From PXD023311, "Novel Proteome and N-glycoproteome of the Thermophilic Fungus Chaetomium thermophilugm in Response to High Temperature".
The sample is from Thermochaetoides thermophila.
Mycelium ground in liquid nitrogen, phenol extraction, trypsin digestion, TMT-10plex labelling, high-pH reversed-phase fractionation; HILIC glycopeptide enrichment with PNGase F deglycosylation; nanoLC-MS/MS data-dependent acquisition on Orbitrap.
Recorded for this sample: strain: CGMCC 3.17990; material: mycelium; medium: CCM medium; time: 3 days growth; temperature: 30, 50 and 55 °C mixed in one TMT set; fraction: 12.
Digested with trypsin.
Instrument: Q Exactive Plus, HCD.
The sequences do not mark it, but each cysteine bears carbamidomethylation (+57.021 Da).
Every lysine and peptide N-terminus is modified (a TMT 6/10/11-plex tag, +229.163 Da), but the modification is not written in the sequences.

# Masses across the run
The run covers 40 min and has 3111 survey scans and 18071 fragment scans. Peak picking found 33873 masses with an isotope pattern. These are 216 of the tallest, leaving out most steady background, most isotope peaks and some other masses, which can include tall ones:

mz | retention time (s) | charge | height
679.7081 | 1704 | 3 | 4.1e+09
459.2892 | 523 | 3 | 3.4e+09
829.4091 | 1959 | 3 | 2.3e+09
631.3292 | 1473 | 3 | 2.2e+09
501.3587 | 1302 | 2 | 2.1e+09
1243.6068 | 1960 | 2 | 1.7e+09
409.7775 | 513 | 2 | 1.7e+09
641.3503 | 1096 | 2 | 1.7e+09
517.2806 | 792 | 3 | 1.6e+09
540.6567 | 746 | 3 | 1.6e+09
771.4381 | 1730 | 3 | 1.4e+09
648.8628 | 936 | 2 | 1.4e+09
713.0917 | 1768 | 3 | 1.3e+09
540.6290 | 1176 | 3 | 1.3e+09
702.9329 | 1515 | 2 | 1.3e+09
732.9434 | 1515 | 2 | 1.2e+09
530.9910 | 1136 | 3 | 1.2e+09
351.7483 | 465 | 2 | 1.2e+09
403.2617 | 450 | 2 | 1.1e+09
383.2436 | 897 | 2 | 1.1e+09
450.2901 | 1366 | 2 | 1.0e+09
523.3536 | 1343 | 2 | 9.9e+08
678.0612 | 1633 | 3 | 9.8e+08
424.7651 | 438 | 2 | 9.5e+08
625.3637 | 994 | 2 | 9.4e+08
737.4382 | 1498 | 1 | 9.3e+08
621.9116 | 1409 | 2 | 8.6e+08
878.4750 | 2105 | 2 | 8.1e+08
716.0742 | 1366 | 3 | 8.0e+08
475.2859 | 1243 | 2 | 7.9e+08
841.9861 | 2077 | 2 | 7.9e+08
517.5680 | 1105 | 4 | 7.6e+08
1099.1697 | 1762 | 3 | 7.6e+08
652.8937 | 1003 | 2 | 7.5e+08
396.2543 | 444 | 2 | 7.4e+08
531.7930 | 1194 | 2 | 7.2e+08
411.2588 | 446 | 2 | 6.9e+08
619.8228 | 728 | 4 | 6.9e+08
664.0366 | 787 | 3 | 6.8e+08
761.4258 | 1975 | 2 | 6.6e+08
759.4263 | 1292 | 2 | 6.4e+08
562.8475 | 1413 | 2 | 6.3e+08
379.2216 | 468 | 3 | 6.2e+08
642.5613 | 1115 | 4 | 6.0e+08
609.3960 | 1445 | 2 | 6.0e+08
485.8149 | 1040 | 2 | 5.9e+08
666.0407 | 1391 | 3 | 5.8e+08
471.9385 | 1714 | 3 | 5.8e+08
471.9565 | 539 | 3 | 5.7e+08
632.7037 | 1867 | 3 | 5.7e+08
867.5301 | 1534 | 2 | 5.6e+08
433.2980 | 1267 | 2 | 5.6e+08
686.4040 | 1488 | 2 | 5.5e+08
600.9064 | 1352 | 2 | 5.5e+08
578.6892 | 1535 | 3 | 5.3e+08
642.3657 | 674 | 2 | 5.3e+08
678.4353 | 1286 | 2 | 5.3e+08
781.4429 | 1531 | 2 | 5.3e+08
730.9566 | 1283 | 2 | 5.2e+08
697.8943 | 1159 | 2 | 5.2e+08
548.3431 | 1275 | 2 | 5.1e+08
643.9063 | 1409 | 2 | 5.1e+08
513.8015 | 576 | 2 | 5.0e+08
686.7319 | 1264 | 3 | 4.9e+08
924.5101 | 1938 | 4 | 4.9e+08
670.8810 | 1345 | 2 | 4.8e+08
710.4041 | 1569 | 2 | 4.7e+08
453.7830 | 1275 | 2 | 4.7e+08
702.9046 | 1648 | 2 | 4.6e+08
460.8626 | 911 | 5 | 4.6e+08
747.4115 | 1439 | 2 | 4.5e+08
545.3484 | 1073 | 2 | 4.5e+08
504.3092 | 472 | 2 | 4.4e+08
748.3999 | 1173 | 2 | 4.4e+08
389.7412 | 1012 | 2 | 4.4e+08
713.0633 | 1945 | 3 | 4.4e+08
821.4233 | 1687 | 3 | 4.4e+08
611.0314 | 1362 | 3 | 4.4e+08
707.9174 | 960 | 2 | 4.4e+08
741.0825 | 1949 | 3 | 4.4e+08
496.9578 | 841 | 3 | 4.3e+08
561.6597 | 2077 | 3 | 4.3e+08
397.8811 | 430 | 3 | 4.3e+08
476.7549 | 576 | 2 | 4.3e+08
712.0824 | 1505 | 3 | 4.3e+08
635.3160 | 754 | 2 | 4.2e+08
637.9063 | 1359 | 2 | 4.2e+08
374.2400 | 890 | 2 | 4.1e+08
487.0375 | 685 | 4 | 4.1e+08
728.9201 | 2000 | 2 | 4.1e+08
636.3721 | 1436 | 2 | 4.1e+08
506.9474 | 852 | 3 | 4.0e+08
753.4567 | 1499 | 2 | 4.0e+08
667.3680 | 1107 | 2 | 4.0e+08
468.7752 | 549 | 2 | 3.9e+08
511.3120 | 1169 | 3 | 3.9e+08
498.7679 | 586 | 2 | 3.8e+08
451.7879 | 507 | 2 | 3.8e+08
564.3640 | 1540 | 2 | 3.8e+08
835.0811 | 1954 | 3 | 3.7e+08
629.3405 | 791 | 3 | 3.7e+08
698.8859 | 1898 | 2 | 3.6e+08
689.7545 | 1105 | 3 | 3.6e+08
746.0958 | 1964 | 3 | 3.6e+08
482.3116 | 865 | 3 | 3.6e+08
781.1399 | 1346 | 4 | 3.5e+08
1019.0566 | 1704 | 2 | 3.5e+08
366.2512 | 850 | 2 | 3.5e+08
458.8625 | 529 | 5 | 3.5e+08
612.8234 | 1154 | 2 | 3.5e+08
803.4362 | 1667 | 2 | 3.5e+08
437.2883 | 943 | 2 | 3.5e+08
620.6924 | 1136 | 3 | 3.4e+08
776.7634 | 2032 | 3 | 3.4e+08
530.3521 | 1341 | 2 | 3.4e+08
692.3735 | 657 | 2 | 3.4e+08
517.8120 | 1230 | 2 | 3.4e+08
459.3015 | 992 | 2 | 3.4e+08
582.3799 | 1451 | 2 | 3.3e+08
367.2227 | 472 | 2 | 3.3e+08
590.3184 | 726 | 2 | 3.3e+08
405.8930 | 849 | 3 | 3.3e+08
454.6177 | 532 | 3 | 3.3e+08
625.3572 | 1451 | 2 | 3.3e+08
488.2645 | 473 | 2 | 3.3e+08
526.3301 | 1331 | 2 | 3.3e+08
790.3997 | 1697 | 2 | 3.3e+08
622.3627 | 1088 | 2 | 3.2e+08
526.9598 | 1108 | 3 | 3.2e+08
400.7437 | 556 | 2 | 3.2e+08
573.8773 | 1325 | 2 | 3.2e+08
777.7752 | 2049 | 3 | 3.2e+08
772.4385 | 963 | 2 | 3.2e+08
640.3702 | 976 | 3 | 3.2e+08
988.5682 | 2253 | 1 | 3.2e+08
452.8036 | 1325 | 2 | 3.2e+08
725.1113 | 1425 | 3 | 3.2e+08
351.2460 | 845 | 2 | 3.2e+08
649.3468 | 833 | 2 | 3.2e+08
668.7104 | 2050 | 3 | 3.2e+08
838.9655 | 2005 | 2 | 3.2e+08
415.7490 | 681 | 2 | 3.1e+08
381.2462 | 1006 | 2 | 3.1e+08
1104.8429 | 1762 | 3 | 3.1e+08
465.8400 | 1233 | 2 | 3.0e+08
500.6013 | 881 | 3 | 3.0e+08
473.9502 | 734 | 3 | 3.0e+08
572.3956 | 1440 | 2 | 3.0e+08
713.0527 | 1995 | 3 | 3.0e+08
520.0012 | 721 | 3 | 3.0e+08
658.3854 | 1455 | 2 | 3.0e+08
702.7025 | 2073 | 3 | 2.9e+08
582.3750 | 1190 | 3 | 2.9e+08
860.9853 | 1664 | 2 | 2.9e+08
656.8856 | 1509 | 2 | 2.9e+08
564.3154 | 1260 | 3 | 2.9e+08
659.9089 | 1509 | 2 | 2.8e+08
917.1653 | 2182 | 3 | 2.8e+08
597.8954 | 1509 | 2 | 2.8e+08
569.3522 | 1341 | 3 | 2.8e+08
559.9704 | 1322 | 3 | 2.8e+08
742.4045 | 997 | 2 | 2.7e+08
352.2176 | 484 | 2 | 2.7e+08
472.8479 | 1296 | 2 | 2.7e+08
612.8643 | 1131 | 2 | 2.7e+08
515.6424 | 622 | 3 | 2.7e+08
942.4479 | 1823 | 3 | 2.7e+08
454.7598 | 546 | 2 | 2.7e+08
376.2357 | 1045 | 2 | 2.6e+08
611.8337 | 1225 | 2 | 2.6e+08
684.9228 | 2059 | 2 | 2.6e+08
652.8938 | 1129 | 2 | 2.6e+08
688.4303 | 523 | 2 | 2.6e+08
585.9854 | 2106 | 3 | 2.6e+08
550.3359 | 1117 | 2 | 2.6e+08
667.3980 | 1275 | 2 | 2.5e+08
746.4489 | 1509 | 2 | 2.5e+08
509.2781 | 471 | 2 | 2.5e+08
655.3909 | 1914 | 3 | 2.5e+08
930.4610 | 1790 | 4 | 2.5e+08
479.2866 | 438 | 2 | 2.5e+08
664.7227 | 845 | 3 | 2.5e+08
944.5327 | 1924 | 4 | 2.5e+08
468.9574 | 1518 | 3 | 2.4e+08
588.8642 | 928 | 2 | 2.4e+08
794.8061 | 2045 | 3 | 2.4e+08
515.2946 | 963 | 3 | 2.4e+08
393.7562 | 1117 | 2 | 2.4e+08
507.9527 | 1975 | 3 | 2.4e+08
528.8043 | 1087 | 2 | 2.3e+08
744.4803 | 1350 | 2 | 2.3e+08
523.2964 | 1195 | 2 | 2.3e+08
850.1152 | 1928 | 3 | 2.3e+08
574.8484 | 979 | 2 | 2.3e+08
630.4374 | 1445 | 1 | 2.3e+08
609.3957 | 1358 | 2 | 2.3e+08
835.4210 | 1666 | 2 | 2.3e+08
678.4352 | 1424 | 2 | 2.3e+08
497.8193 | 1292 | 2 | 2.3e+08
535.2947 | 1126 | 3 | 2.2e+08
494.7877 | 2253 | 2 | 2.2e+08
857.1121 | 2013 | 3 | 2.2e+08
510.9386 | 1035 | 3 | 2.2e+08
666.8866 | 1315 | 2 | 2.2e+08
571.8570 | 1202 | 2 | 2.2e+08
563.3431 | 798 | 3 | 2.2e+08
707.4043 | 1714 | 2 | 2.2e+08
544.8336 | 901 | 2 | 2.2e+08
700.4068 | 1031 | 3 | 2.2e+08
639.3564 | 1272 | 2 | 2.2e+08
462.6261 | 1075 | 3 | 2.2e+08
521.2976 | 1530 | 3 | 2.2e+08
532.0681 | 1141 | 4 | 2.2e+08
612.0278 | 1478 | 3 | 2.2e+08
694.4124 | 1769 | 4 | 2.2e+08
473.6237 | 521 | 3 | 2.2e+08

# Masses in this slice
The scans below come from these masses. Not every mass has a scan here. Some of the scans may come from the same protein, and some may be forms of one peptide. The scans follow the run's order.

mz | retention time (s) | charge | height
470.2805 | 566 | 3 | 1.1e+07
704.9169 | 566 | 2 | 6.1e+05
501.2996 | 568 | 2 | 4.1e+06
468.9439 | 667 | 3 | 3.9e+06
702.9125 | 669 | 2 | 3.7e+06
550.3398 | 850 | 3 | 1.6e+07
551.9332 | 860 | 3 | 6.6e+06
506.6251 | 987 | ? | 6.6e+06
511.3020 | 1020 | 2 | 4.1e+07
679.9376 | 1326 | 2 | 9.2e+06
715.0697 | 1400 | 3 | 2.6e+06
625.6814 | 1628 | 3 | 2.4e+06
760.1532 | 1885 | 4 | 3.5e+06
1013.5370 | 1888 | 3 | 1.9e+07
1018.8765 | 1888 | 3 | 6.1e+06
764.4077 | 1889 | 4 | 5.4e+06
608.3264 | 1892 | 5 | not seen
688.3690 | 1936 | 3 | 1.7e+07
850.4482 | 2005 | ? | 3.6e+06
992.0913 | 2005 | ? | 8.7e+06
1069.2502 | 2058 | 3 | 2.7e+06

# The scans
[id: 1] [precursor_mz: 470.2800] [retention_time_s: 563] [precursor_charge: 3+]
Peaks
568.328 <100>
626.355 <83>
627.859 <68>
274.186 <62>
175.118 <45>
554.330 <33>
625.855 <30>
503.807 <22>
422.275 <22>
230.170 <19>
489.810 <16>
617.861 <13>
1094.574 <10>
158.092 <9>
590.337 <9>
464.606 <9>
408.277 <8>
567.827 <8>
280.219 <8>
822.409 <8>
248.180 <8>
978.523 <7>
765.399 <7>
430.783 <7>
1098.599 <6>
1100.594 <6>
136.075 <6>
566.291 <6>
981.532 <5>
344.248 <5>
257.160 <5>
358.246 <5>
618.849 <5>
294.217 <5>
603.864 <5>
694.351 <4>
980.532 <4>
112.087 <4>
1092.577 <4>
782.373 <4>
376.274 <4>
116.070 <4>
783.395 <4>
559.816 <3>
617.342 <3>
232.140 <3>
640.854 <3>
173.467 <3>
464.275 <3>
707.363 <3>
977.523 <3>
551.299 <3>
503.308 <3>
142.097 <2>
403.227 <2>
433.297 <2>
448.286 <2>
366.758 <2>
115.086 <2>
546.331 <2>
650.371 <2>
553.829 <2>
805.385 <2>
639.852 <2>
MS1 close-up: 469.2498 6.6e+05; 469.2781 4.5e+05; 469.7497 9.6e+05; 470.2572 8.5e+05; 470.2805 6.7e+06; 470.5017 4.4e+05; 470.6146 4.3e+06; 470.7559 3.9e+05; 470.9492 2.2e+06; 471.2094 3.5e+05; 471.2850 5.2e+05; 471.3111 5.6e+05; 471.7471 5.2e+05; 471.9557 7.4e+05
Interpreted peaks: 112.087 (imm(R-NH3)) | 136.075 (imm(Y)) | 158.092 (y1-NH3) | 175.118 (y1) | 230.170 (cleaved tag) | 257.160 (y2-NH3) | 274.186 (y2) | 294.217 (b1(2+)) | 358.246 (b2(2+)) | 403.227 (y3) | 422.275 (b3(2+)) | 464.275 (precursor-H2O(3+)) | 464.606 (precursor-NH3(3+)) | 503.807 (b4(2+)) | 559.816 (b5-NH3(2+)) | 566.291 (y4) | 568.328 (b5(2+)) | 617.861 (b6(2+)) | 694.351 (y5) | 805.385 (y6-NH3) | 822.409 (y6)
Possible peptides:
#1 KQQYEVR | high, 99%
Source protein: Uncharacterized protein (CTHT_0054990, G0SBW1, Chaetomium thermophilum)

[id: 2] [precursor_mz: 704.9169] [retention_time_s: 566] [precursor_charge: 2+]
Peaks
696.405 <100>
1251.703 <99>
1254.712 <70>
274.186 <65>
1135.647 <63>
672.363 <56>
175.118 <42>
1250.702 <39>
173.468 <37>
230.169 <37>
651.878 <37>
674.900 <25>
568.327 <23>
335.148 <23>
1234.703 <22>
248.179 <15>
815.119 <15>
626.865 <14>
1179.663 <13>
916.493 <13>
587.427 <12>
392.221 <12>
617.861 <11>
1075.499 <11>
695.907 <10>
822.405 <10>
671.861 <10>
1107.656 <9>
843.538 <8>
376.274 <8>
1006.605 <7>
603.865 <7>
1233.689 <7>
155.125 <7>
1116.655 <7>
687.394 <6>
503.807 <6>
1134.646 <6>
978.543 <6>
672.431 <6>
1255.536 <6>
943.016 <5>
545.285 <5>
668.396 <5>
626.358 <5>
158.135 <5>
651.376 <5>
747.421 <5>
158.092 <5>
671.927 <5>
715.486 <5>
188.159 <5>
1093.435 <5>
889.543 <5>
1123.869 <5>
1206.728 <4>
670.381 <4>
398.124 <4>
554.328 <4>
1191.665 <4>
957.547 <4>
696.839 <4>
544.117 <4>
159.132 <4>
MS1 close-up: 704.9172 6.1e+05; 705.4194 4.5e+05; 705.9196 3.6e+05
Same neutral mass as scan 1, at another charge and at about the same time. Shared peaks include that scan's b4(2+), b5(2+), b6(2+), y1, y2 and y6.
Interpreted peaks: 158.092 (y1-NH3) | 175.118 (y1) | 230.169 (cleaved tag) | 274.186 (y2) | 503.807 (b4(2+)) | 568.327 (b5(2+)) | 587.427 (b1) | 617.861 (b6(2+)) | 695.907 (precursor-H2O(2+)) | 696.405 (precursor-NH3(2+)) | 715.486 (b2) | 822.405 (y6) | 843.538 (b3) | 1006.605 (b4) | 1107.656 (a5) | 1135.647 (b5) | 1234.703 (b6)
Possible peptides:
#1 KQQYEVR | fairly high, 95%
Source protein: Uncharacterized protein (CTHT_0054990, G0SBW1, Chaetomium thermophilum)

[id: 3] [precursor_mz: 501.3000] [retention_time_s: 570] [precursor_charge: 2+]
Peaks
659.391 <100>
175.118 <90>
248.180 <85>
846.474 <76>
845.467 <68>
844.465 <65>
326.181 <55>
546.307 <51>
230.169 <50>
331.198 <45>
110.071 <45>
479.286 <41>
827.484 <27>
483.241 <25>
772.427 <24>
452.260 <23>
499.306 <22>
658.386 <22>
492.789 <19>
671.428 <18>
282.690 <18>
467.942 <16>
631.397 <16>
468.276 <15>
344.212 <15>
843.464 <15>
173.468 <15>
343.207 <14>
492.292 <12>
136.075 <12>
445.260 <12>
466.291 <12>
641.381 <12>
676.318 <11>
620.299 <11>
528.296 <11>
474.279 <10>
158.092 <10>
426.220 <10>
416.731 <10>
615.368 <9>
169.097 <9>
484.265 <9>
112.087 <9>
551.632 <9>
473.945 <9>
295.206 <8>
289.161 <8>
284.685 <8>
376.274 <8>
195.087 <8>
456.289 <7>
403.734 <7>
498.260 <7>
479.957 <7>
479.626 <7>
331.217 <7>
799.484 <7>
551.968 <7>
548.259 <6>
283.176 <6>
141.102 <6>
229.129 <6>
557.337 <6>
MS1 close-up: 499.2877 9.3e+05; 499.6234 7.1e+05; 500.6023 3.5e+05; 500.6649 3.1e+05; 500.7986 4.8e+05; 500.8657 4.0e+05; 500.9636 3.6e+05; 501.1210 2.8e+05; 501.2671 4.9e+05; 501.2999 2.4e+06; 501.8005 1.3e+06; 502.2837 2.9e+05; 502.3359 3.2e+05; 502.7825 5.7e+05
Interpreted peaks: 112.087 (imm(R-NH3)) | 158.092 (y1-NH3) | 175.118 (y1) | 229.129 (y2-NH3) | 230.169 (cleaved tag) | 326.181 (y3-NH3) | 343.207 (y3) | 344.212 (b1) | 445.260 (b2) | 456.289 (y4) | 492.292 (precursor-H2O(2+)) | 492.789 (precursor-NH3(2+)) | 528.296 (b3-H2O) | 546.307 (b3) | 557.337 (y5) | 631.397 (a4) | 641.381 (b4-H2O) | 658.386 (y6) | 659.391 (b4) | 799.484 (a6) | 827.484 (b6)
Possible peptides:
#1 NTTLPAR | fairly high, 95%
Source protein: Putative mitochondrial 40s ribosomal protein (CTHT_0014780, G0S1T8, Chaetomium thermophilum)

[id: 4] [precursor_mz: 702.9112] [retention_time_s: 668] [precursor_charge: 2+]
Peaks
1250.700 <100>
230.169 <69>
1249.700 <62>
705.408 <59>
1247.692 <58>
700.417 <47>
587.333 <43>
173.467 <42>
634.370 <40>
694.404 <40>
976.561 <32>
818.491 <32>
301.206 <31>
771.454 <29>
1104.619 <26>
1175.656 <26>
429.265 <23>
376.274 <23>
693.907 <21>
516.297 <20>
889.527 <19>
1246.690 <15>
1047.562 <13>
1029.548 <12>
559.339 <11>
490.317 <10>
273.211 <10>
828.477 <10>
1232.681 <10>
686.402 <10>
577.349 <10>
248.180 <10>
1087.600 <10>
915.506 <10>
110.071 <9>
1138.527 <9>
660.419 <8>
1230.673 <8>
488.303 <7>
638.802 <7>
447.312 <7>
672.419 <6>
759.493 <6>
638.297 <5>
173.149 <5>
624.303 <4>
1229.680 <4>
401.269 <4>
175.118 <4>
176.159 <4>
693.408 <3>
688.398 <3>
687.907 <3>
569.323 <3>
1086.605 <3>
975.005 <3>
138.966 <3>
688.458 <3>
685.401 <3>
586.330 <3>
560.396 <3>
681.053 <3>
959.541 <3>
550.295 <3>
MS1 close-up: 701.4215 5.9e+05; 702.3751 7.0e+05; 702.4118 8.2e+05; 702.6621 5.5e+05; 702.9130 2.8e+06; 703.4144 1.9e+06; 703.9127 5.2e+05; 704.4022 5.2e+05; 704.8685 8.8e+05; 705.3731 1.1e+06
Interpreted peaks: 230.169 (cleaved tag) | 273.211 (a1) | 301.206 (b1) | 376.274 (y1) | 401.269 (a2) | 429.265 (b2) | 488.303 (a3) | 490.317 (y2) | 516.297 (b3) | 559.339 (y3-H2O) | 569.323 (b4-H2O) | 577.349 (y3) | 587.333 (b4) | 634.370 (y4) | 672.419 (a5) | 693.907 (precursor-H2O(2+)) | 694.404 (precursor-NH3(2+)) | 700.417 (b5) | 705.408 (y5) | 771.454 (b6) | 818.491 (y6) | 828.477 (b7) | 889.527 (y7) | 915.506 (b8) | 959.541 (y8-NH3) | 976.561 (y8) | 1029.548 (b9) | 1086.605 (y9-H2O) | 1087.600 (y9-NH3) | 1104.619 (y9)
Possible peptides:
#1 AQSAIAGSNK | high, 99%
Source protein: Signal recognition particle 54 kDa protein (CTHT_0050420, G0SD15, Chaetomium thermophilum)

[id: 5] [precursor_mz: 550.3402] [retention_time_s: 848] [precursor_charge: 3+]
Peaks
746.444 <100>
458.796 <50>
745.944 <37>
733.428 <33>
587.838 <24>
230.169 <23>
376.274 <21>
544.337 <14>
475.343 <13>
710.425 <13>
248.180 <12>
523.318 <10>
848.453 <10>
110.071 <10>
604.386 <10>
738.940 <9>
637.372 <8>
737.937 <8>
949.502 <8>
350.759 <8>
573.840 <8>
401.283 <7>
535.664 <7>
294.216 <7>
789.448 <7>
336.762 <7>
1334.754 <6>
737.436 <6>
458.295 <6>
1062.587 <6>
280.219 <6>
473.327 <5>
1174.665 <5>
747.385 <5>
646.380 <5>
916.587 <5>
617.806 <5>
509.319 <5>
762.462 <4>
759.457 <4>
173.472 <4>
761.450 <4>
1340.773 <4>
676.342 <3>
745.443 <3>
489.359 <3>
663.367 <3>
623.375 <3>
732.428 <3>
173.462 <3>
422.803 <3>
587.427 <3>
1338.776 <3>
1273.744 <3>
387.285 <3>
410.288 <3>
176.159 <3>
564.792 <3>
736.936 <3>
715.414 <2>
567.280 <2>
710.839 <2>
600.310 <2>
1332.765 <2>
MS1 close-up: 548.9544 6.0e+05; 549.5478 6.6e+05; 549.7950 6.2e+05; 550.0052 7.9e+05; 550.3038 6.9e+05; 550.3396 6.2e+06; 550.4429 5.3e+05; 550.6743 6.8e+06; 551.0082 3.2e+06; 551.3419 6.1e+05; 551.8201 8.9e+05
Interpreted peaks: 230.169 (cleaved tag) | 294.216 (b1(2+)) | 350.759 (b2(2+)) | 376.274 (y1) | 401.283 (b3(2+)) | 458.796 (b4(2+)) | 475.343 (y2) | 523.318 (b5(2+)) | 544.337 (precursor-H2O(3+)) | 587.427 (b1) | 587.838 (b6(2+)) | 604.386 (y3) | 637.372 (b7(2+)) | 715.414 (y4-H2O) | 733.428 (y4) | 848.453 (y5) | 916.587 (b4) | 949.502 (y6) | 1062.587 (y7) | 1174.665 (b6) | 1273.744 (b7)
Possible peptides:
#1 KLTDEEVK | high, 99%
Source protein: Uncharacterized protein (CTHT_0054990, G0SBW1, Chaetomium thermophilum)

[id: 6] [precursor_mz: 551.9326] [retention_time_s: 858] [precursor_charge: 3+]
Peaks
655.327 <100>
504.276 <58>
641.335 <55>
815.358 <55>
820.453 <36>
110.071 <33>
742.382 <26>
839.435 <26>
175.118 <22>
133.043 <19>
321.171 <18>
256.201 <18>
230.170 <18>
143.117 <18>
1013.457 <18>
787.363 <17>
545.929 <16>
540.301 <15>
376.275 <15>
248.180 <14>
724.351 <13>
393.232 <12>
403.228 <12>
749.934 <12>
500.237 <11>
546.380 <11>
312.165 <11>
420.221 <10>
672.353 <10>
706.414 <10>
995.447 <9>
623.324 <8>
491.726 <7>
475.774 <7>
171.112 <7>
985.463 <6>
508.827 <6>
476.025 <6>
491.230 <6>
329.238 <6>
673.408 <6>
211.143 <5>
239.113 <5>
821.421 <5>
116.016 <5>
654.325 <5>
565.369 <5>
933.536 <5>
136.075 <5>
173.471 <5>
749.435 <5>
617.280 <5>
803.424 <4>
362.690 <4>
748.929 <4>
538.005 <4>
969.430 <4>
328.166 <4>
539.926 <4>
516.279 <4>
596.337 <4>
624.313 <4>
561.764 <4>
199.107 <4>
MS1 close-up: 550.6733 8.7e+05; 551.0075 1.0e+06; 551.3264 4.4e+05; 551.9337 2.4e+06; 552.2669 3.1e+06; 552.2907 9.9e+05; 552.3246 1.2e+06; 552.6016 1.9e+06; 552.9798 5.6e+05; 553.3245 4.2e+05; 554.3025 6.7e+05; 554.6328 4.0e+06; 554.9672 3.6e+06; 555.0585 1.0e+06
Interpreted peaks: 110.071 (imm(H)) | 133.043 (imm(C(cam))) | 136.075 (imm(Y)) | 171.112 (internal PT-CO) | 175.118 (y1) | 199.107 (internal PT) | 230.170 (cleaved tag) | 239.113 (internal TH) | 312.165 (y5-H2O(2+)) | 321.171 (y5(2+)) | 362.690 (y6-H2O(2+)) | 393.232 (b1) | 403.228 (y3) | 420.221 (y7(2+)) | 491.230 (y8-H2O(2+)) | 491.726 (y8-NH3(2+)) | 500.237 (y8(2+)) | 504.276 (y4) | 540.301 (b2) | 545.929 (precursor-H2O(3+)) | 617.280 (b8-H2O(2+)) | 623.324 (y5-H2O) | 624.313 (y5-NH3) | 641.335 (y5) | 655.327 (b3) | 742.382 (y6) | 787.363 (a4) | 815.358 (b4) | 821.421 (y7-H2O) | 839.435 (y7) | 985.463 (a6) | 995.447 (b6-H2O) | 1013.457 (b6)
Possible peptides:
#1 YFDCPTHTVER | high, 99%
Source protein: RING-type E3 ubiquitin transferase (CTHT_0057820, G0SCN1, Chaetomium thermophilum)

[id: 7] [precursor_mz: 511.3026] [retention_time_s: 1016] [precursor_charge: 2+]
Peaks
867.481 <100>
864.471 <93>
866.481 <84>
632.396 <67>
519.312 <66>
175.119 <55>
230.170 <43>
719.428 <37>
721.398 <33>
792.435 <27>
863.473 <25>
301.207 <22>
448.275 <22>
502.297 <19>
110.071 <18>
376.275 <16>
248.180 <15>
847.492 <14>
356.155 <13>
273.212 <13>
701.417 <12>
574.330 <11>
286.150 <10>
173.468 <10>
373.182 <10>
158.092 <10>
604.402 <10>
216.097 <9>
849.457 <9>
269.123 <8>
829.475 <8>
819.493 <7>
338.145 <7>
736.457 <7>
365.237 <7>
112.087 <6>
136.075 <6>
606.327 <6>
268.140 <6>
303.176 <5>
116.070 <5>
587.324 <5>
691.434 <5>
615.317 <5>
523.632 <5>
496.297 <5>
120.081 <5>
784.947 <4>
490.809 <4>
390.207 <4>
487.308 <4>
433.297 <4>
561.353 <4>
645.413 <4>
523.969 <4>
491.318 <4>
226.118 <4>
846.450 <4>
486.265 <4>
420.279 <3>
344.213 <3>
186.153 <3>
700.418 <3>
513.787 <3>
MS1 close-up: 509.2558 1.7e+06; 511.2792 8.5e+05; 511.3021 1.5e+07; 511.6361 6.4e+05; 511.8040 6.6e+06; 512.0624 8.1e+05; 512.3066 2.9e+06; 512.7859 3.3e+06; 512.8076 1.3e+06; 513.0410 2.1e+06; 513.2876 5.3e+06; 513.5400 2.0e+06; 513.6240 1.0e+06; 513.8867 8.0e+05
Interpreted peaks: 112.087 (imm(R-NH3)) | 120.081 (imm(F)) | 158.092 (y1-NH3) | 175.119 (y1) | 216.097 (internal SQ) | 230.170 (cleaved tag) | 273.212 (a1) | 286.150 (y2-NH3) | 301.207 (b1) | 303.176 (y2) | 373.182 (y3-NH3) | 390.207 (y3) | 420.279 (a2) | 448.275 (b2) | 486.265 (y4-NH3) | 491.318 (a3) | 502.297 (precursor-H2O(2+)) | 519.312 (b3) | 574.330 (y5) | 604.402 (a4) | 632.396 (b4) | 691.434 (a5) | 701.417 (b5-H2O) | 719.428 (b5) | 721.398 (y6) | 819.493 (a6) | 829.475 (b6-H2O) | 847.492 (b6)
Possible peptides:
#1 AFALSQR | high, 99%
Source protein: Putative GTP-binding protein (CTHT_0013010, G0S1B5, Chaetomium thermophilum)

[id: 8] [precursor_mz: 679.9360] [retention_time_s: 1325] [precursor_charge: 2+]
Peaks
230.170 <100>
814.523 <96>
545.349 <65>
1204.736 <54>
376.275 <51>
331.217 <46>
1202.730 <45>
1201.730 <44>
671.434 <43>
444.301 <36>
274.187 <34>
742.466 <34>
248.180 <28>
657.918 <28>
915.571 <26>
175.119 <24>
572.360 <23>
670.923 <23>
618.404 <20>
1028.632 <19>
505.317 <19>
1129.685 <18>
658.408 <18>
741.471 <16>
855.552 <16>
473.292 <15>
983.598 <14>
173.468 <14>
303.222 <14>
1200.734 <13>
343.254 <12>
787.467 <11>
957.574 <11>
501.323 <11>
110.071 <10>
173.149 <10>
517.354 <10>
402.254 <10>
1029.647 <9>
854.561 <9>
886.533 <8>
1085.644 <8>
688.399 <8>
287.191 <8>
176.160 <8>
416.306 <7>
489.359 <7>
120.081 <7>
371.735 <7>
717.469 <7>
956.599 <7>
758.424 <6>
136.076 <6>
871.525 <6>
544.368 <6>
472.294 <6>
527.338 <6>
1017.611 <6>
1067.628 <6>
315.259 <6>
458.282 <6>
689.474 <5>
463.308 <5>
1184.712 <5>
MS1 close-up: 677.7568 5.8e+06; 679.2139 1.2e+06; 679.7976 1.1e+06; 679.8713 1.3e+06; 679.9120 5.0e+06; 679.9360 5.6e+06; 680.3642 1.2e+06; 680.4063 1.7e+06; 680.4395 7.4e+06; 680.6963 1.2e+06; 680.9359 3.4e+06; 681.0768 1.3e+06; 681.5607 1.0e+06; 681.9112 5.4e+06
Interpreted peaks: 230.170 (cleaved tag) | 303.222 (a1) | 331.217 (b1) | 376.275 (y1) | 416.306 (a2) | 444.301 (b2) | 505.317 (y2) | 517.354 (a3) | 527.338 (b3-H2O) | 545.349 (b3) | 618.404 (y3) | 717.469 (y4) | 741.471 (b5) | 814.523 (y5) | 854.561 (b6) | 915.571 (y6) | 983.598 (b7)
Possible peptides:
#1 TLTPVLEK | high, 99%
Source protein: Putative RNA splicing factor (CTHT_0010050, G0S0H6, Chaetomium thermophilum)
Another precursor seems to contribute: TAAVVAITEVR (2+), giving 175.119 (y1) | 274.187 (y2) | 402.254 (b2) | 473.292 (b3) | 572.360 (b4) | 688.399 (y6) | 742.466 (b6) | 787.467 (y7) | 855.552 (b7) | 886.533 (y8) | 956.599 (b8) | 957.574 (y9) | 1085.644 (b9) | 1184.712 (b10)

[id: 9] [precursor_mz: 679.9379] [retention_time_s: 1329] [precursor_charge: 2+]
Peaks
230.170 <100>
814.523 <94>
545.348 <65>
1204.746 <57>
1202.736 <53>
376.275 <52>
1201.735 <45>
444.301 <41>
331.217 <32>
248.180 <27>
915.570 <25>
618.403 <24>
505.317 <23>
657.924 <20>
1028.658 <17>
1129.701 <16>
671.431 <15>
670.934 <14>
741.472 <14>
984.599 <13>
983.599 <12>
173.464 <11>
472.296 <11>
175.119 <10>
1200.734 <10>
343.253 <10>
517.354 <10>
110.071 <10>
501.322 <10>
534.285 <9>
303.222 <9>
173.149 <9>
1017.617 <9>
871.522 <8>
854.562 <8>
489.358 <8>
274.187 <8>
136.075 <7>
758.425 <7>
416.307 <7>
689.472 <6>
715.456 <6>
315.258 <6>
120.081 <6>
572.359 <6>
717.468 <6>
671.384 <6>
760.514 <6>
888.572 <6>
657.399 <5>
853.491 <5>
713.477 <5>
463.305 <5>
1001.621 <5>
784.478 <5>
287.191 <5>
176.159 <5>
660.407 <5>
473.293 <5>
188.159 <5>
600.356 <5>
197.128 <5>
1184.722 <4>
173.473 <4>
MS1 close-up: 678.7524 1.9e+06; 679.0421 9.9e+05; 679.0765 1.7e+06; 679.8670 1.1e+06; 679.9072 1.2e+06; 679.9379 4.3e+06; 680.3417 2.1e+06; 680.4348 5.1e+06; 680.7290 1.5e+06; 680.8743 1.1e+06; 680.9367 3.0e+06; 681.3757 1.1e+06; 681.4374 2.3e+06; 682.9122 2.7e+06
The same precursor as scan 8 and at about the same time. Recurring here: that scan's b6, b7, y1, y2, y3, y4, y5 and y6.
Interpreted peaks: 197.128 (internal PV) | 230.170 (cleaved tag) | 303.222 (a1) | 331.217 (b1) | 376.275 (y1) | 416.307 (a2) | 444.301 (b2) | 505.317 (y2) | 517.354 (a3) | 545.348 (b3) | 618.403 (y3) | 670.934 (precursor-H2O(2+)) | 671.431 (precursor-NH3(2+)) | 713.477 (a5) | 717.468 (y4) | 741.472 (b5) | 814.523 (y5) | 854.562 (b6) | 915.570 (y6) | 983.599 (b7) | 984.599 (b7 iso1) | 1028.658 (y7)
Possible peptides:
#1 TLTPVLEK | high, 99%
Source protein: Putative RNA splicing factor (CTHT_0010050, G0S0H6, Chaetomium thermophilum)

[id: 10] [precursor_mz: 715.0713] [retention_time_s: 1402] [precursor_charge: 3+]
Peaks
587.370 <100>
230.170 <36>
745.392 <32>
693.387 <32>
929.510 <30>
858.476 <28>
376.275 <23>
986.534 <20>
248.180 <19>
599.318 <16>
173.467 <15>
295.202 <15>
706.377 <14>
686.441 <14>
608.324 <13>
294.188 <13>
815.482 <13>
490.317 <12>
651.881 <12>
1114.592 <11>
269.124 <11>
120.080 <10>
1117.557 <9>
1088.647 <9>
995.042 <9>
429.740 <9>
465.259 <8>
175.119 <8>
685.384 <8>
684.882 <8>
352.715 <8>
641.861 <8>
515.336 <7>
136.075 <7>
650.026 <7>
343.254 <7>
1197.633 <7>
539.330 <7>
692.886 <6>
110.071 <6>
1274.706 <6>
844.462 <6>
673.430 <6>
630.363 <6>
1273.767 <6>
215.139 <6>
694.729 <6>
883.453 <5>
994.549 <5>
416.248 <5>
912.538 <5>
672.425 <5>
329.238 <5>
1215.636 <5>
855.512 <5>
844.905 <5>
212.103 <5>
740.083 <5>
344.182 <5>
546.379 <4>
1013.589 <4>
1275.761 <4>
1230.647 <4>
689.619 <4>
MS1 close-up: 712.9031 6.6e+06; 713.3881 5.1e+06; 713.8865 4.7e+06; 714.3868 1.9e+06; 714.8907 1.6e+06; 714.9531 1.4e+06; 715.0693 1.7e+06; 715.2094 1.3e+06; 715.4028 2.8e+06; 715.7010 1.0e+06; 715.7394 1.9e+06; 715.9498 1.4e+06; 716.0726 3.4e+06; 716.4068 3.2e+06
Interpreted peaks: 212.103 (internal PN) | 215.139 (internal TL) | 230.170 (cleaved tag) | 294.188 (y3(2+)) | 329.238 (b1) | 344.182 (internal TLE) | 376.275 (y1) | 490.317 (y2) | 587.370 (y3) | 686.441 (y4) | 745.392 (b5) | 815.482 (y5) | 858.476 (b6) | 929.510 (b7) | 986.534 (b8) | 1114.592 (b9) | 1197.633 (b10-H2O) | 1215.636 (b10)
Possible peptides:
#1 VTEGELAGQTLEVPNK | high, 99%
Source protein: Transcription elongation factor SPT5 (CTHT_0018030, G0S2P9, Chaetomium thermophilum)

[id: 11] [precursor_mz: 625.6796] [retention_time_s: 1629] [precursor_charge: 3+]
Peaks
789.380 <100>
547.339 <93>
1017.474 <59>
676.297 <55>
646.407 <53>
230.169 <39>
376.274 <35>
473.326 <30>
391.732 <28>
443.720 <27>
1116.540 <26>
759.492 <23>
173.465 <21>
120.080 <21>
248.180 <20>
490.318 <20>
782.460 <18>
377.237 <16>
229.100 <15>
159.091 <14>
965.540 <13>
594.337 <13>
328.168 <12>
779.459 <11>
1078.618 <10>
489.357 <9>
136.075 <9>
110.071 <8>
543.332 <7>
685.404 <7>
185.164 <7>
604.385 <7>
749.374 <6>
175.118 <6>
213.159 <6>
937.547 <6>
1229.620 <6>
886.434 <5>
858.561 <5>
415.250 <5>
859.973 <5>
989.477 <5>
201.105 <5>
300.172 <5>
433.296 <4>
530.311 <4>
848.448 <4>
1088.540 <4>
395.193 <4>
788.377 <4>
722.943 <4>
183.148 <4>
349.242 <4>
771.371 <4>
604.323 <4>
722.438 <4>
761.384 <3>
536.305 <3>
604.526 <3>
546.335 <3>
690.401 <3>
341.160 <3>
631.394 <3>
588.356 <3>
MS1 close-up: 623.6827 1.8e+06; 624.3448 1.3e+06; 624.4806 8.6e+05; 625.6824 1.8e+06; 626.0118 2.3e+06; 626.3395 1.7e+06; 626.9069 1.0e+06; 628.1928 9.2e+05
Interpreted peaks: 185.164 (internal VI-CO) | 201.105 (internal PM-CO) | 213.159 (internal VI) | 229.100 (internal PM) | 230.169 (cleaved tag) | 328.168 (internal PMV) | 376.274 (y1) | 490.318 (y2) | 530.311 (y3-NH3) | 547.339 (y3) | 646.407 (y4) | 676.297 (b4) | 759.492 (y5) | 761.384 (a5) | 771.371 (b5-H2O) | 789.380 (b5) | 858.561 (y6) | 886.434 (b6) | 989.477 (a7) | 1017.474 (b7) | 1088.540 (a8) | 1116.540 (b8) | 1229.620 (b9)
Possible peptides:
#1 DSEDIPMVIVGNK | high, 99%
Source protein: Putative GTP-binding protein (CTHT_0013010, G0S1B5, Chaetomium thermophilum)

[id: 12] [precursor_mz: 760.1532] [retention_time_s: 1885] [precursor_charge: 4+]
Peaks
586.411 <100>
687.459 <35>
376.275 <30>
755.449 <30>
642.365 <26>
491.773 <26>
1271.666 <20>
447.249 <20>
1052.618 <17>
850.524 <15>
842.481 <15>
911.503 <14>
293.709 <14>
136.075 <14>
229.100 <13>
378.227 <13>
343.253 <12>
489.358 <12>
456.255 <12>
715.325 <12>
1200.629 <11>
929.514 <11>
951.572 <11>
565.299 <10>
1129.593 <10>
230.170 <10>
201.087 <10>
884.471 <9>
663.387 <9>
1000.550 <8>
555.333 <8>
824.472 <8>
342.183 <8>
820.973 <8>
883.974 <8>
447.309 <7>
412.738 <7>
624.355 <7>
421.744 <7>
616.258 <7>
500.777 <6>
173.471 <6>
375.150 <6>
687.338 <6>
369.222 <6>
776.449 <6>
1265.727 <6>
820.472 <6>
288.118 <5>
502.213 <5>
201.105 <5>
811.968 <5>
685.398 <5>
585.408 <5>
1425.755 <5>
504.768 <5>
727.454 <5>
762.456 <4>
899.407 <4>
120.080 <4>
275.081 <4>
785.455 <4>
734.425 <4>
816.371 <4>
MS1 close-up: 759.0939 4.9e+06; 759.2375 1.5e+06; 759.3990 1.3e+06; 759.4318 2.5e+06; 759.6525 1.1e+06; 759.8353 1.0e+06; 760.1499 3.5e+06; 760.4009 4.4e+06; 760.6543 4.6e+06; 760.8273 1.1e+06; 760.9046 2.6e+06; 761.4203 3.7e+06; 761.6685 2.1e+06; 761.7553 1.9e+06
Interpreted peaks: 136.075 (imm(Y)) | 201.087 (internal AE) | 201.105 (internal PM-CO) | 229.100 (internal PM) | 230.170 (cleaved tag) | 275.081 (internal CGG) | 288.118 (internal SAE) | 293.709 (y3(2+)) | 342.183 (internal PML) | 343.253 (b1) | 375.150 (internal SSAE) | 376.275 (y1) | 489.358 (y2) | 502.213 (internal PMLC) | 555.333 (b3) | 586.411 (y3) | 616.258 (internal PMLCGG) | 624.355 (b4-H2O) | 642.365 (b4) | 687.459 (y4) | 727.454 (a5) | 755.449 (b5) | 824.472 (b6-H2O) | 842.481 (b6) | 850.524 (y5) | 883.974 (y14(2+)) | 884.471 (y14(2+) iso1) | 911.503 (b7-H2O) | 929.514 (b7) | 951.572 (y6) | 1000.550 (b8) | 1052.618 (y7) | 1129.593 (b9) | 1200.629 (b10) | 1265.727 (y10) | 1271.666 (b11) | 1425.755 (y11)
Possible peptides:
#1 IPDSISSAEAAPMLCGGVTTYTPLK | high, 99%
Source protein: alcohol dehydrogenase (NADP(+)) (CTHT_0000590, G0RYU3, Chaetomium thermophilum)

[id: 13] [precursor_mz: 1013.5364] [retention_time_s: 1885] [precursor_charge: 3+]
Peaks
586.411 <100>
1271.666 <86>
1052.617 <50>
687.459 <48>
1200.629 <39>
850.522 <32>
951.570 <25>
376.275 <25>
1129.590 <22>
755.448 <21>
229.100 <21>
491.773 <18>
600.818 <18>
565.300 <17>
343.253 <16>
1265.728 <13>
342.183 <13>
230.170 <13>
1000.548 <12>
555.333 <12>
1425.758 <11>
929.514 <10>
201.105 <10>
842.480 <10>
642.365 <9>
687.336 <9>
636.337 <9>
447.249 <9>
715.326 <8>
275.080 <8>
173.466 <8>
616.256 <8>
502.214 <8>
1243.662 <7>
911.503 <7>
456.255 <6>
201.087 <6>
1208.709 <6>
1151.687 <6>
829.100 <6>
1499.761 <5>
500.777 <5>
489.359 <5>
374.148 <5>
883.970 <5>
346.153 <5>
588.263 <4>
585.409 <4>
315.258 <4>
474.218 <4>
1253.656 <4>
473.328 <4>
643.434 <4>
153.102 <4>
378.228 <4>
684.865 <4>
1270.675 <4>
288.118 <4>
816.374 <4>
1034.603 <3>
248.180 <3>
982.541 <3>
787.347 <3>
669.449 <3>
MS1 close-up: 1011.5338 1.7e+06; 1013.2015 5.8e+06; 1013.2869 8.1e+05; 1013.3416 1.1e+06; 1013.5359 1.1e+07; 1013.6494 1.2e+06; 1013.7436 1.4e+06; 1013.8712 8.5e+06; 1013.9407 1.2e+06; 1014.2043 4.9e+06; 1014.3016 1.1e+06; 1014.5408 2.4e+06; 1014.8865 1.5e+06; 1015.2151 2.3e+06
Interpreted peaks: 201.087 (internal AE) | 201.105 (internal PM-CO) | 229.100 (internal PM) | 230.170 (cleaved tag) | 275.080 (internal CGG) | 288.118 (internal SAE) | 315.258 (a1) | 342.183 (internal PML) | 343.253 (b1) | 374.148 (internal CGGV) | 376.275 (y1) | 489.359 (y2) | 502.214 (internal PMLC) | 555.333 (b3) | 586.411 (y3) | 616.256 (internal PMLCGG) | 642.365 (b4) | 669.449 (y4-H2O) | 687.459 (y4) | 755.448 (b5) | 842.480 (b6) | 850.522 (y5) | 883.970 (y14(2+)) | 911.503 (b7-H2O) | 929.514 (b7) | 951.570 (y6) | 982.541 (b8-H2O) | 1000.548 (b8) | 1034.603 (y7-H2O) | 1052.617 (y7) | 1129.590 (b9) | 1151.687 (y8) | 1200.629 (b10) | 1208.709 (y9) | 1253.656 (b11-H2O) | 1265.728 (y10) | 1271.666 (b11) | 1425.758 (y11) | 1499.761 (b13)
Possible peptides:
#1 IPDSISSAEAAPMLCGGVTTYTPLK at M+1 | high, 99%
Source protein: alcohol dehydrogenase (NADP(+)) (CTHT_0000590, G0RYU3, Chaetomium thermophilum)

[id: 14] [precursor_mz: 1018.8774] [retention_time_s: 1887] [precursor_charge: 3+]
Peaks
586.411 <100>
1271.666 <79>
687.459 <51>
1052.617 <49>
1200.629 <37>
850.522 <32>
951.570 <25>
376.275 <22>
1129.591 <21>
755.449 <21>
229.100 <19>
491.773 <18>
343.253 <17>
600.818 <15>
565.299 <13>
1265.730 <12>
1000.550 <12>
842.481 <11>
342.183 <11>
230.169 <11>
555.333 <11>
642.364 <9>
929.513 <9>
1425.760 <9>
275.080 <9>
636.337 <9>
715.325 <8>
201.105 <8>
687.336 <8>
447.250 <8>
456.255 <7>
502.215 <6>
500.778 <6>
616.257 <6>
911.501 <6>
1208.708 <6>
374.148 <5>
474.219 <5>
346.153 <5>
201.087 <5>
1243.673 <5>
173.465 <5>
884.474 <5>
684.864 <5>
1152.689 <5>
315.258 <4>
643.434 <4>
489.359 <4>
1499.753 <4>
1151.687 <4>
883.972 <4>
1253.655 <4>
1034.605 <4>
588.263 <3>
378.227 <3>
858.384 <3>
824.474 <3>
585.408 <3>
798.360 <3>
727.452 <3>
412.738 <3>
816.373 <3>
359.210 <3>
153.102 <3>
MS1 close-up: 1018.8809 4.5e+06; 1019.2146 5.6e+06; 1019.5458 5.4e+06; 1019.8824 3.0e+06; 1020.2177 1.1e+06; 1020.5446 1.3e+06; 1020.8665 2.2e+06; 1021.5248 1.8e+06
Interpreted peaks: 201.087 (internal AE) | 230.169 (cleaved tag) | 275.080 (internal CGG) | 315.258 (a1) | 343.253 (b1) | 374.148 (internal CGGV) | 376.275 (y1) | 489.359 (y2) | 555.333 (b3) | 586.411 (y3) | 642.364 (b4) | 687.459 (y4) | 727.452 (a5) | 755.449 (b5) | 824.474 (b6-H2O) | 842.481 (b6) | 850.522 (y5) | 911.501 (b7-H2O) | 929.513 (b7) | 951.570 (y6) | 1000.550 (b8) | 1034.605 (y7-H2O) | 1052.617 (y7) | 1129.591 (b9) | 1151.687 (y8) | 1152.689 (y8 iso1) | 1200.629 (b10) | 1208.708 (y9) | 1243.673 (a11) | 1253.655 (b11-H2O) | 1265.730 (y10) | 1271.666 (b11) | 1425.760 (y11)
Possible peptides:
#1 IPDSISSAEAAPM[Oxidation]LCGGVTTYTPLK at M+1 | fairly high, 90%
Source protein: alcohol dehydrogenase (NADP(+)) (CTHT_0000590, G0RYU3, Chaetomium thermophilum)

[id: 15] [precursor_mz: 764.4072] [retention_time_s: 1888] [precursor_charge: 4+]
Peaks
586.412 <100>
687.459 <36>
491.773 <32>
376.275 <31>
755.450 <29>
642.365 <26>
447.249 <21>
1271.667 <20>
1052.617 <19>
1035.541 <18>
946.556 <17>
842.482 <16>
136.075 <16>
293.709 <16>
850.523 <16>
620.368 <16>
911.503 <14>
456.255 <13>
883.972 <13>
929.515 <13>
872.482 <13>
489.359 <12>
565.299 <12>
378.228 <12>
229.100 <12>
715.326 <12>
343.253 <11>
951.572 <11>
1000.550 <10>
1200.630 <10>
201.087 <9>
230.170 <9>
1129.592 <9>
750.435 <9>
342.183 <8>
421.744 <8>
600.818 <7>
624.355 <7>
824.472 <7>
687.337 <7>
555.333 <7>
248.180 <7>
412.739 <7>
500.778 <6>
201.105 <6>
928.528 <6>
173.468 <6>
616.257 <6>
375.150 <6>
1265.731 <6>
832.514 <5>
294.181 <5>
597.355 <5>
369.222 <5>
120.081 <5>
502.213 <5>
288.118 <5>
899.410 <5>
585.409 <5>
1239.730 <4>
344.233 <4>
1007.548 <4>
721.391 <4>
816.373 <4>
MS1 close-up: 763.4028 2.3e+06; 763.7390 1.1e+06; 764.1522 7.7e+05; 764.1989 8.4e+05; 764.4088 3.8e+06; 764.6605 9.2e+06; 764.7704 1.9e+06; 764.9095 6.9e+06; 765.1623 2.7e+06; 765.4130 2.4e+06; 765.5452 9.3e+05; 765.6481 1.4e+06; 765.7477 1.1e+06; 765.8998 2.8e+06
Interpreted peaks: 136.075 (imm(Y)) | 201.087 (internal AE) | 230.170 (cleaved tag) | 288.118 (internal SAE) | 293.709 (y3(2+)) | 343.253 (b1) | 344.233 (y4(2+)) | 375.150 (internal SSAE) | 376.275 (y1) | 489.359 (y2) | 555.333 (b3) | 586.412 (y3) | 624.355 (b4-H2O) | 642.365 (b4) | 687.459 (y4) | 755.450 (b5) | 824.472 (b6-H2O) | 832.514 (y5-H2O) | 842.482 (b6) | 850.523 (y5) | 911.503 (b7-H2O) | 929.515 (b7) | 951.572 (y6) | 1000.550 (b8) | 1052.617 (y7) | 1129.592 (b9) | 1200.630 (b10) | 1265.731 (y10) | 1271.667 (b11)
Possible peptides:
#1 IPDSISSAEAAPM[Oxidation]LCGGVTTYTPLK at M+1 | fairly high, 90%
Source protein: alcohol dehydrogenase (NADP(+)) (CTHT_0000590, G0RYU3, Chaetomium thermophilum)

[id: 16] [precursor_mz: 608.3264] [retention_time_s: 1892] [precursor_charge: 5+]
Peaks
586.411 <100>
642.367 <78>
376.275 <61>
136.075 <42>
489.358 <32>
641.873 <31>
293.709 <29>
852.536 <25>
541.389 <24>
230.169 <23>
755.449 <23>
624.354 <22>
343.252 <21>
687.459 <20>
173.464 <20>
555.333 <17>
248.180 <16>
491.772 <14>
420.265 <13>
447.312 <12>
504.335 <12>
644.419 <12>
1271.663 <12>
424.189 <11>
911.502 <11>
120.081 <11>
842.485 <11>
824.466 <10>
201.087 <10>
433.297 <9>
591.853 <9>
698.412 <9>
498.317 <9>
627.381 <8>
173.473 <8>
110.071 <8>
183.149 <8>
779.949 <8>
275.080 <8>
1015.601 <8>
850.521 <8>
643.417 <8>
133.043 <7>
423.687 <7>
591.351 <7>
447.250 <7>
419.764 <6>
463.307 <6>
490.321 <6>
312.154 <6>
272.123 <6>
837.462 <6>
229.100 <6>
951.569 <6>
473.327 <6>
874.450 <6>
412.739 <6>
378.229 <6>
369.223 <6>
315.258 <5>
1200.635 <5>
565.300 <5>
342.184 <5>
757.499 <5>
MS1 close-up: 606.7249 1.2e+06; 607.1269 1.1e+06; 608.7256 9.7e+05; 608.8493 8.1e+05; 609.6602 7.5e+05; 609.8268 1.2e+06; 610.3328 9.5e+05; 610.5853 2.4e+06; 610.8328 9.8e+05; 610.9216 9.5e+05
The same neutral mass as scan 12, at another charge and at about the same time. The peaks in common include scan 12's b11, y1, y2, y3, y3(2+), y4, y5 and y6.
Interpreted peaks: 133.043 (imm(C(cam))) | 136.075 (imm(Y)) | 201.087 (internal AE) | 229.100 (internal PM) | 230.169 (cleaved tag) | 272.123 (internal AEA) | 275.080 (internal CGG) | 293.709 (y3(2+)) | 315.258 (a1) | 342.184 (internal PML) | 343.252 (b1) | 376.275 (y1) | 489.358 (y2) | 555.333 (b3) | 586.411 (y3) | 624.354 (b4-H2O) | 642.367 (b4) | 687.459 (y4) | 755.449 (b5) | 824.466 (b6-H2O) | 842.485 (b6) | 850.521 (y5) | 911.502 (b7-H2O) | 951.569 (y6) | 1200.635 (b10) | 1271.663 (b11)
Possible peptides:
#1 IPDSISSAEAAPMLCGGVTTYTPLK | high, 99%
Source protein: alcohol dehydrogenase (NADP(+)) (CTHT_0000590, G0RYU3, Chaetomium thermophilum)

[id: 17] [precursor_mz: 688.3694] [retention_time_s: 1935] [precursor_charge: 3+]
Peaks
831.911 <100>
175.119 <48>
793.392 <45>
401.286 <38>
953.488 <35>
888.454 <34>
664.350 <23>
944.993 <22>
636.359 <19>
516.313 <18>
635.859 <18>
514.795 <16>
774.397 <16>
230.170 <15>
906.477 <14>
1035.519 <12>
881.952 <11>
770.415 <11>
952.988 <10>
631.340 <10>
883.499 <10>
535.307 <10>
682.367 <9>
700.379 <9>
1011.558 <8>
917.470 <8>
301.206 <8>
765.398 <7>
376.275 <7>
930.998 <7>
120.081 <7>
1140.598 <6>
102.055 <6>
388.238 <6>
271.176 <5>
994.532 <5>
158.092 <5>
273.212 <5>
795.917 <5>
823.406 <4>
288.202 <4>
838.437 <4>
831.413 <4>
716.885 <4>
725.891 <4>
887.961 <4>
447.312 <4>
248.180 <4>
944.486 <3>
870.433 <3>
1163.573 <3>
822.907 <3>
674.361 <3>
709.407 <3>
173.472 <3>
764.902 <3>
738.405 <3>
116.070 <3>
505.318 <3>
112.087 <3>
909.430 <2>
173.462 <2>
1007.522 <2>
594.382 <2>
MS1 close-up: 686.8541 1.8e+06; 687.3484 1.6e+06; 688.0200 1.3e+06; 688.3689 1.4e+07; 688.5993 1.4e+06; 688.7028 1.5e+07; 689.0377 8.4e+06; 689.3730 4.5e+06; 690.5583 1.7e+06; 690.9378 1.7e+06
Interpreted peaks: 102.055 (imm(E)) | 112.087 (imm(R-NH3)) | 120.081 (imm(F)) | 158.092 (y1-NH3) | 175.119 (y1) | 230.170 (cleaved tag) | 271.176 (y2-NH3) | 273.212 (a1) | 288.202 (y2) | 301.206 (b1) | 388.238 (b2) | 401.286 (y3) | 514.795 (y8(2+)) | 516.313 (y4) | 535.307 (b3) | 631.340 (y5) | 635.859 (y10(2+)) | 636.359 (a4) | 664.350 (b4) | 682.367 (precursor-H2O(3+)) | 700.379 (y11(2+)) | 716.885 (b10(2+)) | 764.902 (y12(2+)) | 765.398 (b11-H2O(2+)) | 770.415 (y6-NH3) | 774.397 (b11(2+)) | 793.392 (b5) | 822.907 (b12-H2O(2+)) | 823.406 (b12-H2O(2+) iso1) | 831.911 (b12(2+)) | 838.437 (y13(2+)) | 881.952 (y14(2+)) | 883.499 (y7-NH3) | 888.454 (b13(2+)) | 906.477 (b6) | 944.993 (b14(2+)) | 1007.522 (a7) | 1011.558 (y8-NH3) | 1035.519 (b7) | 1140.598 (y9-NH3) | 1163.573 (b8)
Possible peptides:
#1 ASFEELEQLRDDIIR | high, 99%
Source protein: Putative GTP-binding protein (CTHT_0013010, G0S1B5, Chaetomium thermophilum)

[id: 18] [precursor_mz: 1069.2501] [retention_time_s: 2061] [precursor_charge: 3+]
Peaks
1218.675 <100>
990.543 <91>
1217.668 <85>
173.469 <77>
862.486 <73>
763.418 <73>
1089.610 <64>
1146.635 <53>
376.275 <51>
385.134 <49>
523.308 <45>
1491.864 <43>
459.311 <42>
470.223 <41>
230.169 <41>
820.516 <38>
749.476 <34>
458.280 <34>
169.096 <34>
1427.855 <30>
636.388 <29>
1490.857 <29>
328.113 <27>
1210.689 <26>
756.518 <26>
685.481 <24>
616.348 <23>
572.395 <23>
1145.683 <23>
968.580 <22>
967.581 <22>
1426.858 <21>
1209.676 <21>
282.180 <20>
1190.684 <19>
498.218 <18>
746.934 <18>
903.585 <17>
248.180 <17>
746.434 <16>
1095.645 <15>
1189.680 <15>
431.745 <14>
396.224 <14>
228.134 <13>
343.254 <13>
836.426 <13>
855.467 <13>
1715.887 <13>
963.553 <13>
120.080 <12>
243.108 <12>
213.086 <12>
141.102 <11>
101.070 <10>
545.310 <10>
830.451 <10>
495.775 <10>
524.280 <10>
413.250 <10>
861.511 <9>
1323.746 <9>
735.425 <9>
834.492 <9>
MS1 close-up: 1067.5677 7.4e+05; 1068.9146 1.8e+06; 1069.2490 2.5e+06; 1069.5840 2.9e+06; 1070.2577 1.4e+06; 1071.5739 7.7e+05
Interpreted peaks: 101.070 (imm(Q)) | 120.080 (imm(F)) | 141.102 (internal AP-CO) | 169.096 (internal AP) | 213.086 (internal PD) | 228.134 (internal VQ) | 230.169 (cleaved tag) | 243.108 (internal NQ) | 282.180 (internal LPA) | 328.113 (internal PDD) | 343.254 (b1) | 376.275 (y1) | 385.134 (internal PDDG) | 396.224 (internal PAIN) | 458.280 (b2) | 459.311 (y2-CH4SO) | 498.218 (internal PDDGL) | 523.308 (y2) | 524.280 (internal PAINQ) | 572.395 (y3-CH4SO) | 616.348 (b4) | 636.388 (y3) | 685.481 (y4-CH4SO) | 735.425 (a5) | 749.476 (y4) | 756.518 (y5-CH4SO) | 763.418 (b5) | 820.516 (y5) | 834.492 (a6) | 862.486 (b6) | 903.585 (y6-CH4SO) | 967.581 (y6) | 968.580 (y6 iso1) | 990.543 (b7) | 1089.610 (b8) | 1095.645 (y7) | 1145.683 (y8-CH4SO) | 1146.635 (b9) | 1189.680 (a10) | 1190.684 (a10 iso1) | 1209.676 (y8) | 1210.689 (y8 iso1) | 1217.668 (b10) | 1218.675 (b10 iso1) | 1426.858 (y11-CH4SO) | 1427.855 (y11-CH4SO iso1) | 1490.857 (y11) | 1491.864 (y11 iso1)
Possible peptides:
#1 LDGTFVQVGAPDDGLPAINQFALIM[Oxidation]K at M+1 | high, 98%
Source protein: alcohol dehydrogenase (NADP(+)) (CTHT_0000590, G0RYU3, Chaetomium thermophilum)

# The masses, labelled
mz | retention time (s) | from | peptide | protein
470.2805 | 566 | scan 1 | KQQYEVR | Uncharacterized protein (G0SBW1)
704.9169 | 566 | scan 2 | KQQYEVR | Uncharacterized protein (G0SBW1)
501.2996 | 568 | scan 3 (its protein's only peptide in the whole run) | NTTLPAR | Putative mitochondrial 40s ribosomal protein (G0S1T8) (rests on one peptide)
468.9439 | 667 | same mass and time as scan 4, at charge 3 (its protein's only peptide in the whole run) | AQSAIAGSNK | Signal recognition particle 54 kDa protein (G0SD15) (rests on one peptide)
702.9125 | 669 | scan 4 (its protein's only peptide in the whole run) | AQSAIAGSNK | Signal recognition particle 54 kDa protein (G0SD15) (rests on one peptide)
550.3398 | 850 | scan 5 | KLTDEEVK | Uncharacterized protein (G0SBW1)
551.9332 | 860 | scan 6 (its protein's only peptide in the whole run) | YFDCPTHTVER | RING-type E3 ubiquitin transferase (G0SCN1) (rests on one peptide)
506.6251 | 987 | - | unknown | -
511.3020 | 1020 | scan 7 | AFALSQR | Putative GTP-binding protein (G0S1B5)
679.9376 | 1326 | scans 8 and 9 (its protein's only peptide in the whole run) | TLTPVLEK | Putative RNA splicing factor (G0S0H6) (rests on one peptide)
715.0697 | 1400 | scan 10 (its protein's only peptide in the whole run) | VTEGELAGQTLEVPNK | Transcription elongation factor SPT5 (G0S2P9) (rests on one peptide)
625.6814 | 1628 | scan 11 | DSEDIPMVIVGNK | Putative GTP-binding protein (G0S1B5)
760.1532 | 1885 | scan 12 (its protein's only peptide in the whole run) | IPDSISSAEAAPMLCGGVTTYTPLK | alcohol dehydrogenase (NADP(+)) (G0RYU3) (rests on one peptide)
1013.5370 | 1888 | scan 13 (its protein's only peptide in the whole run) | IPDSISSAEAAPMLCGGVTTYTPLK at M+1 | alcohol dehydrogenase (NADP(+)) (G0RYU3) (rests on one peptide)
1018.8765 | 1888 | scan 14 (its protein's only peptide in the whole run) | IPDSISSAEAAPM[Oxidation]LCGGVTTYTPLK at M+1 | alcohol dehydrogenase (NADP(+)) (G0RYU3) (rests on one peptide)
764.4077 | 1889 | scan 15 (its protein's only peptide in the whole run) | IPDSISSAEAAPM[Oxidation]LCGGVTTYTPLK at M+1 | alcohol dehydrogenase (NADP(+)) (G0RYU3) (rests on one peptide)
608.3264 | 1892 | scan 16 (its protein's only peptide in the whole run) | IPDSISSAEAAPMLCGGVTTYTPLK | alcohol dehydrogenase (NADP(+)) (G0RYU3) (rests on one peptide)
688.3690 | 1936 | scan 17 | ASFEELEQLRDDIIR | Putative GTP-binding protein (G0S1B5)
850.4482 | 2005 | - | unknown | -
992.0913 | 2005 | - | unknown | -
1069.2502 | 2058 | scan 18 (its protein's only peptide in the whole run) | LDGTFVQVGAPDDGLPAINQFALIM[Oxidation]K at M+1 | alcohol dehydrogenase (NADP(+)) (G0RYU3) (rests on one peptide)

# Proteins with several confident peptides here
- Scans 1, 2 and 5: 2 peptides of Uncharacterized protein (CTHT_0054990, G0SBW1, Chaetomium thermophilum). These scans cover residues 174-180 and 230-237 of its 265 residues.
- Scans 7, 11 and 17: 3 peptides of Putative GTP-binding protein (CTHT_0013010, G0S1B5, Chaetomium thermophilum). These scans cover residues 88-102, 105-117 and 131-137 of its 203 residues.
- Scans 12, 13, 14, 15, 16 and 18: 2 peptides of alcohol dehydrogenase (NADP(+)) (CTHT_0000590, G0RYU3, Chaetomium thermophilum). These scans cover residues 156-180 and 275-300 of its 367 residues.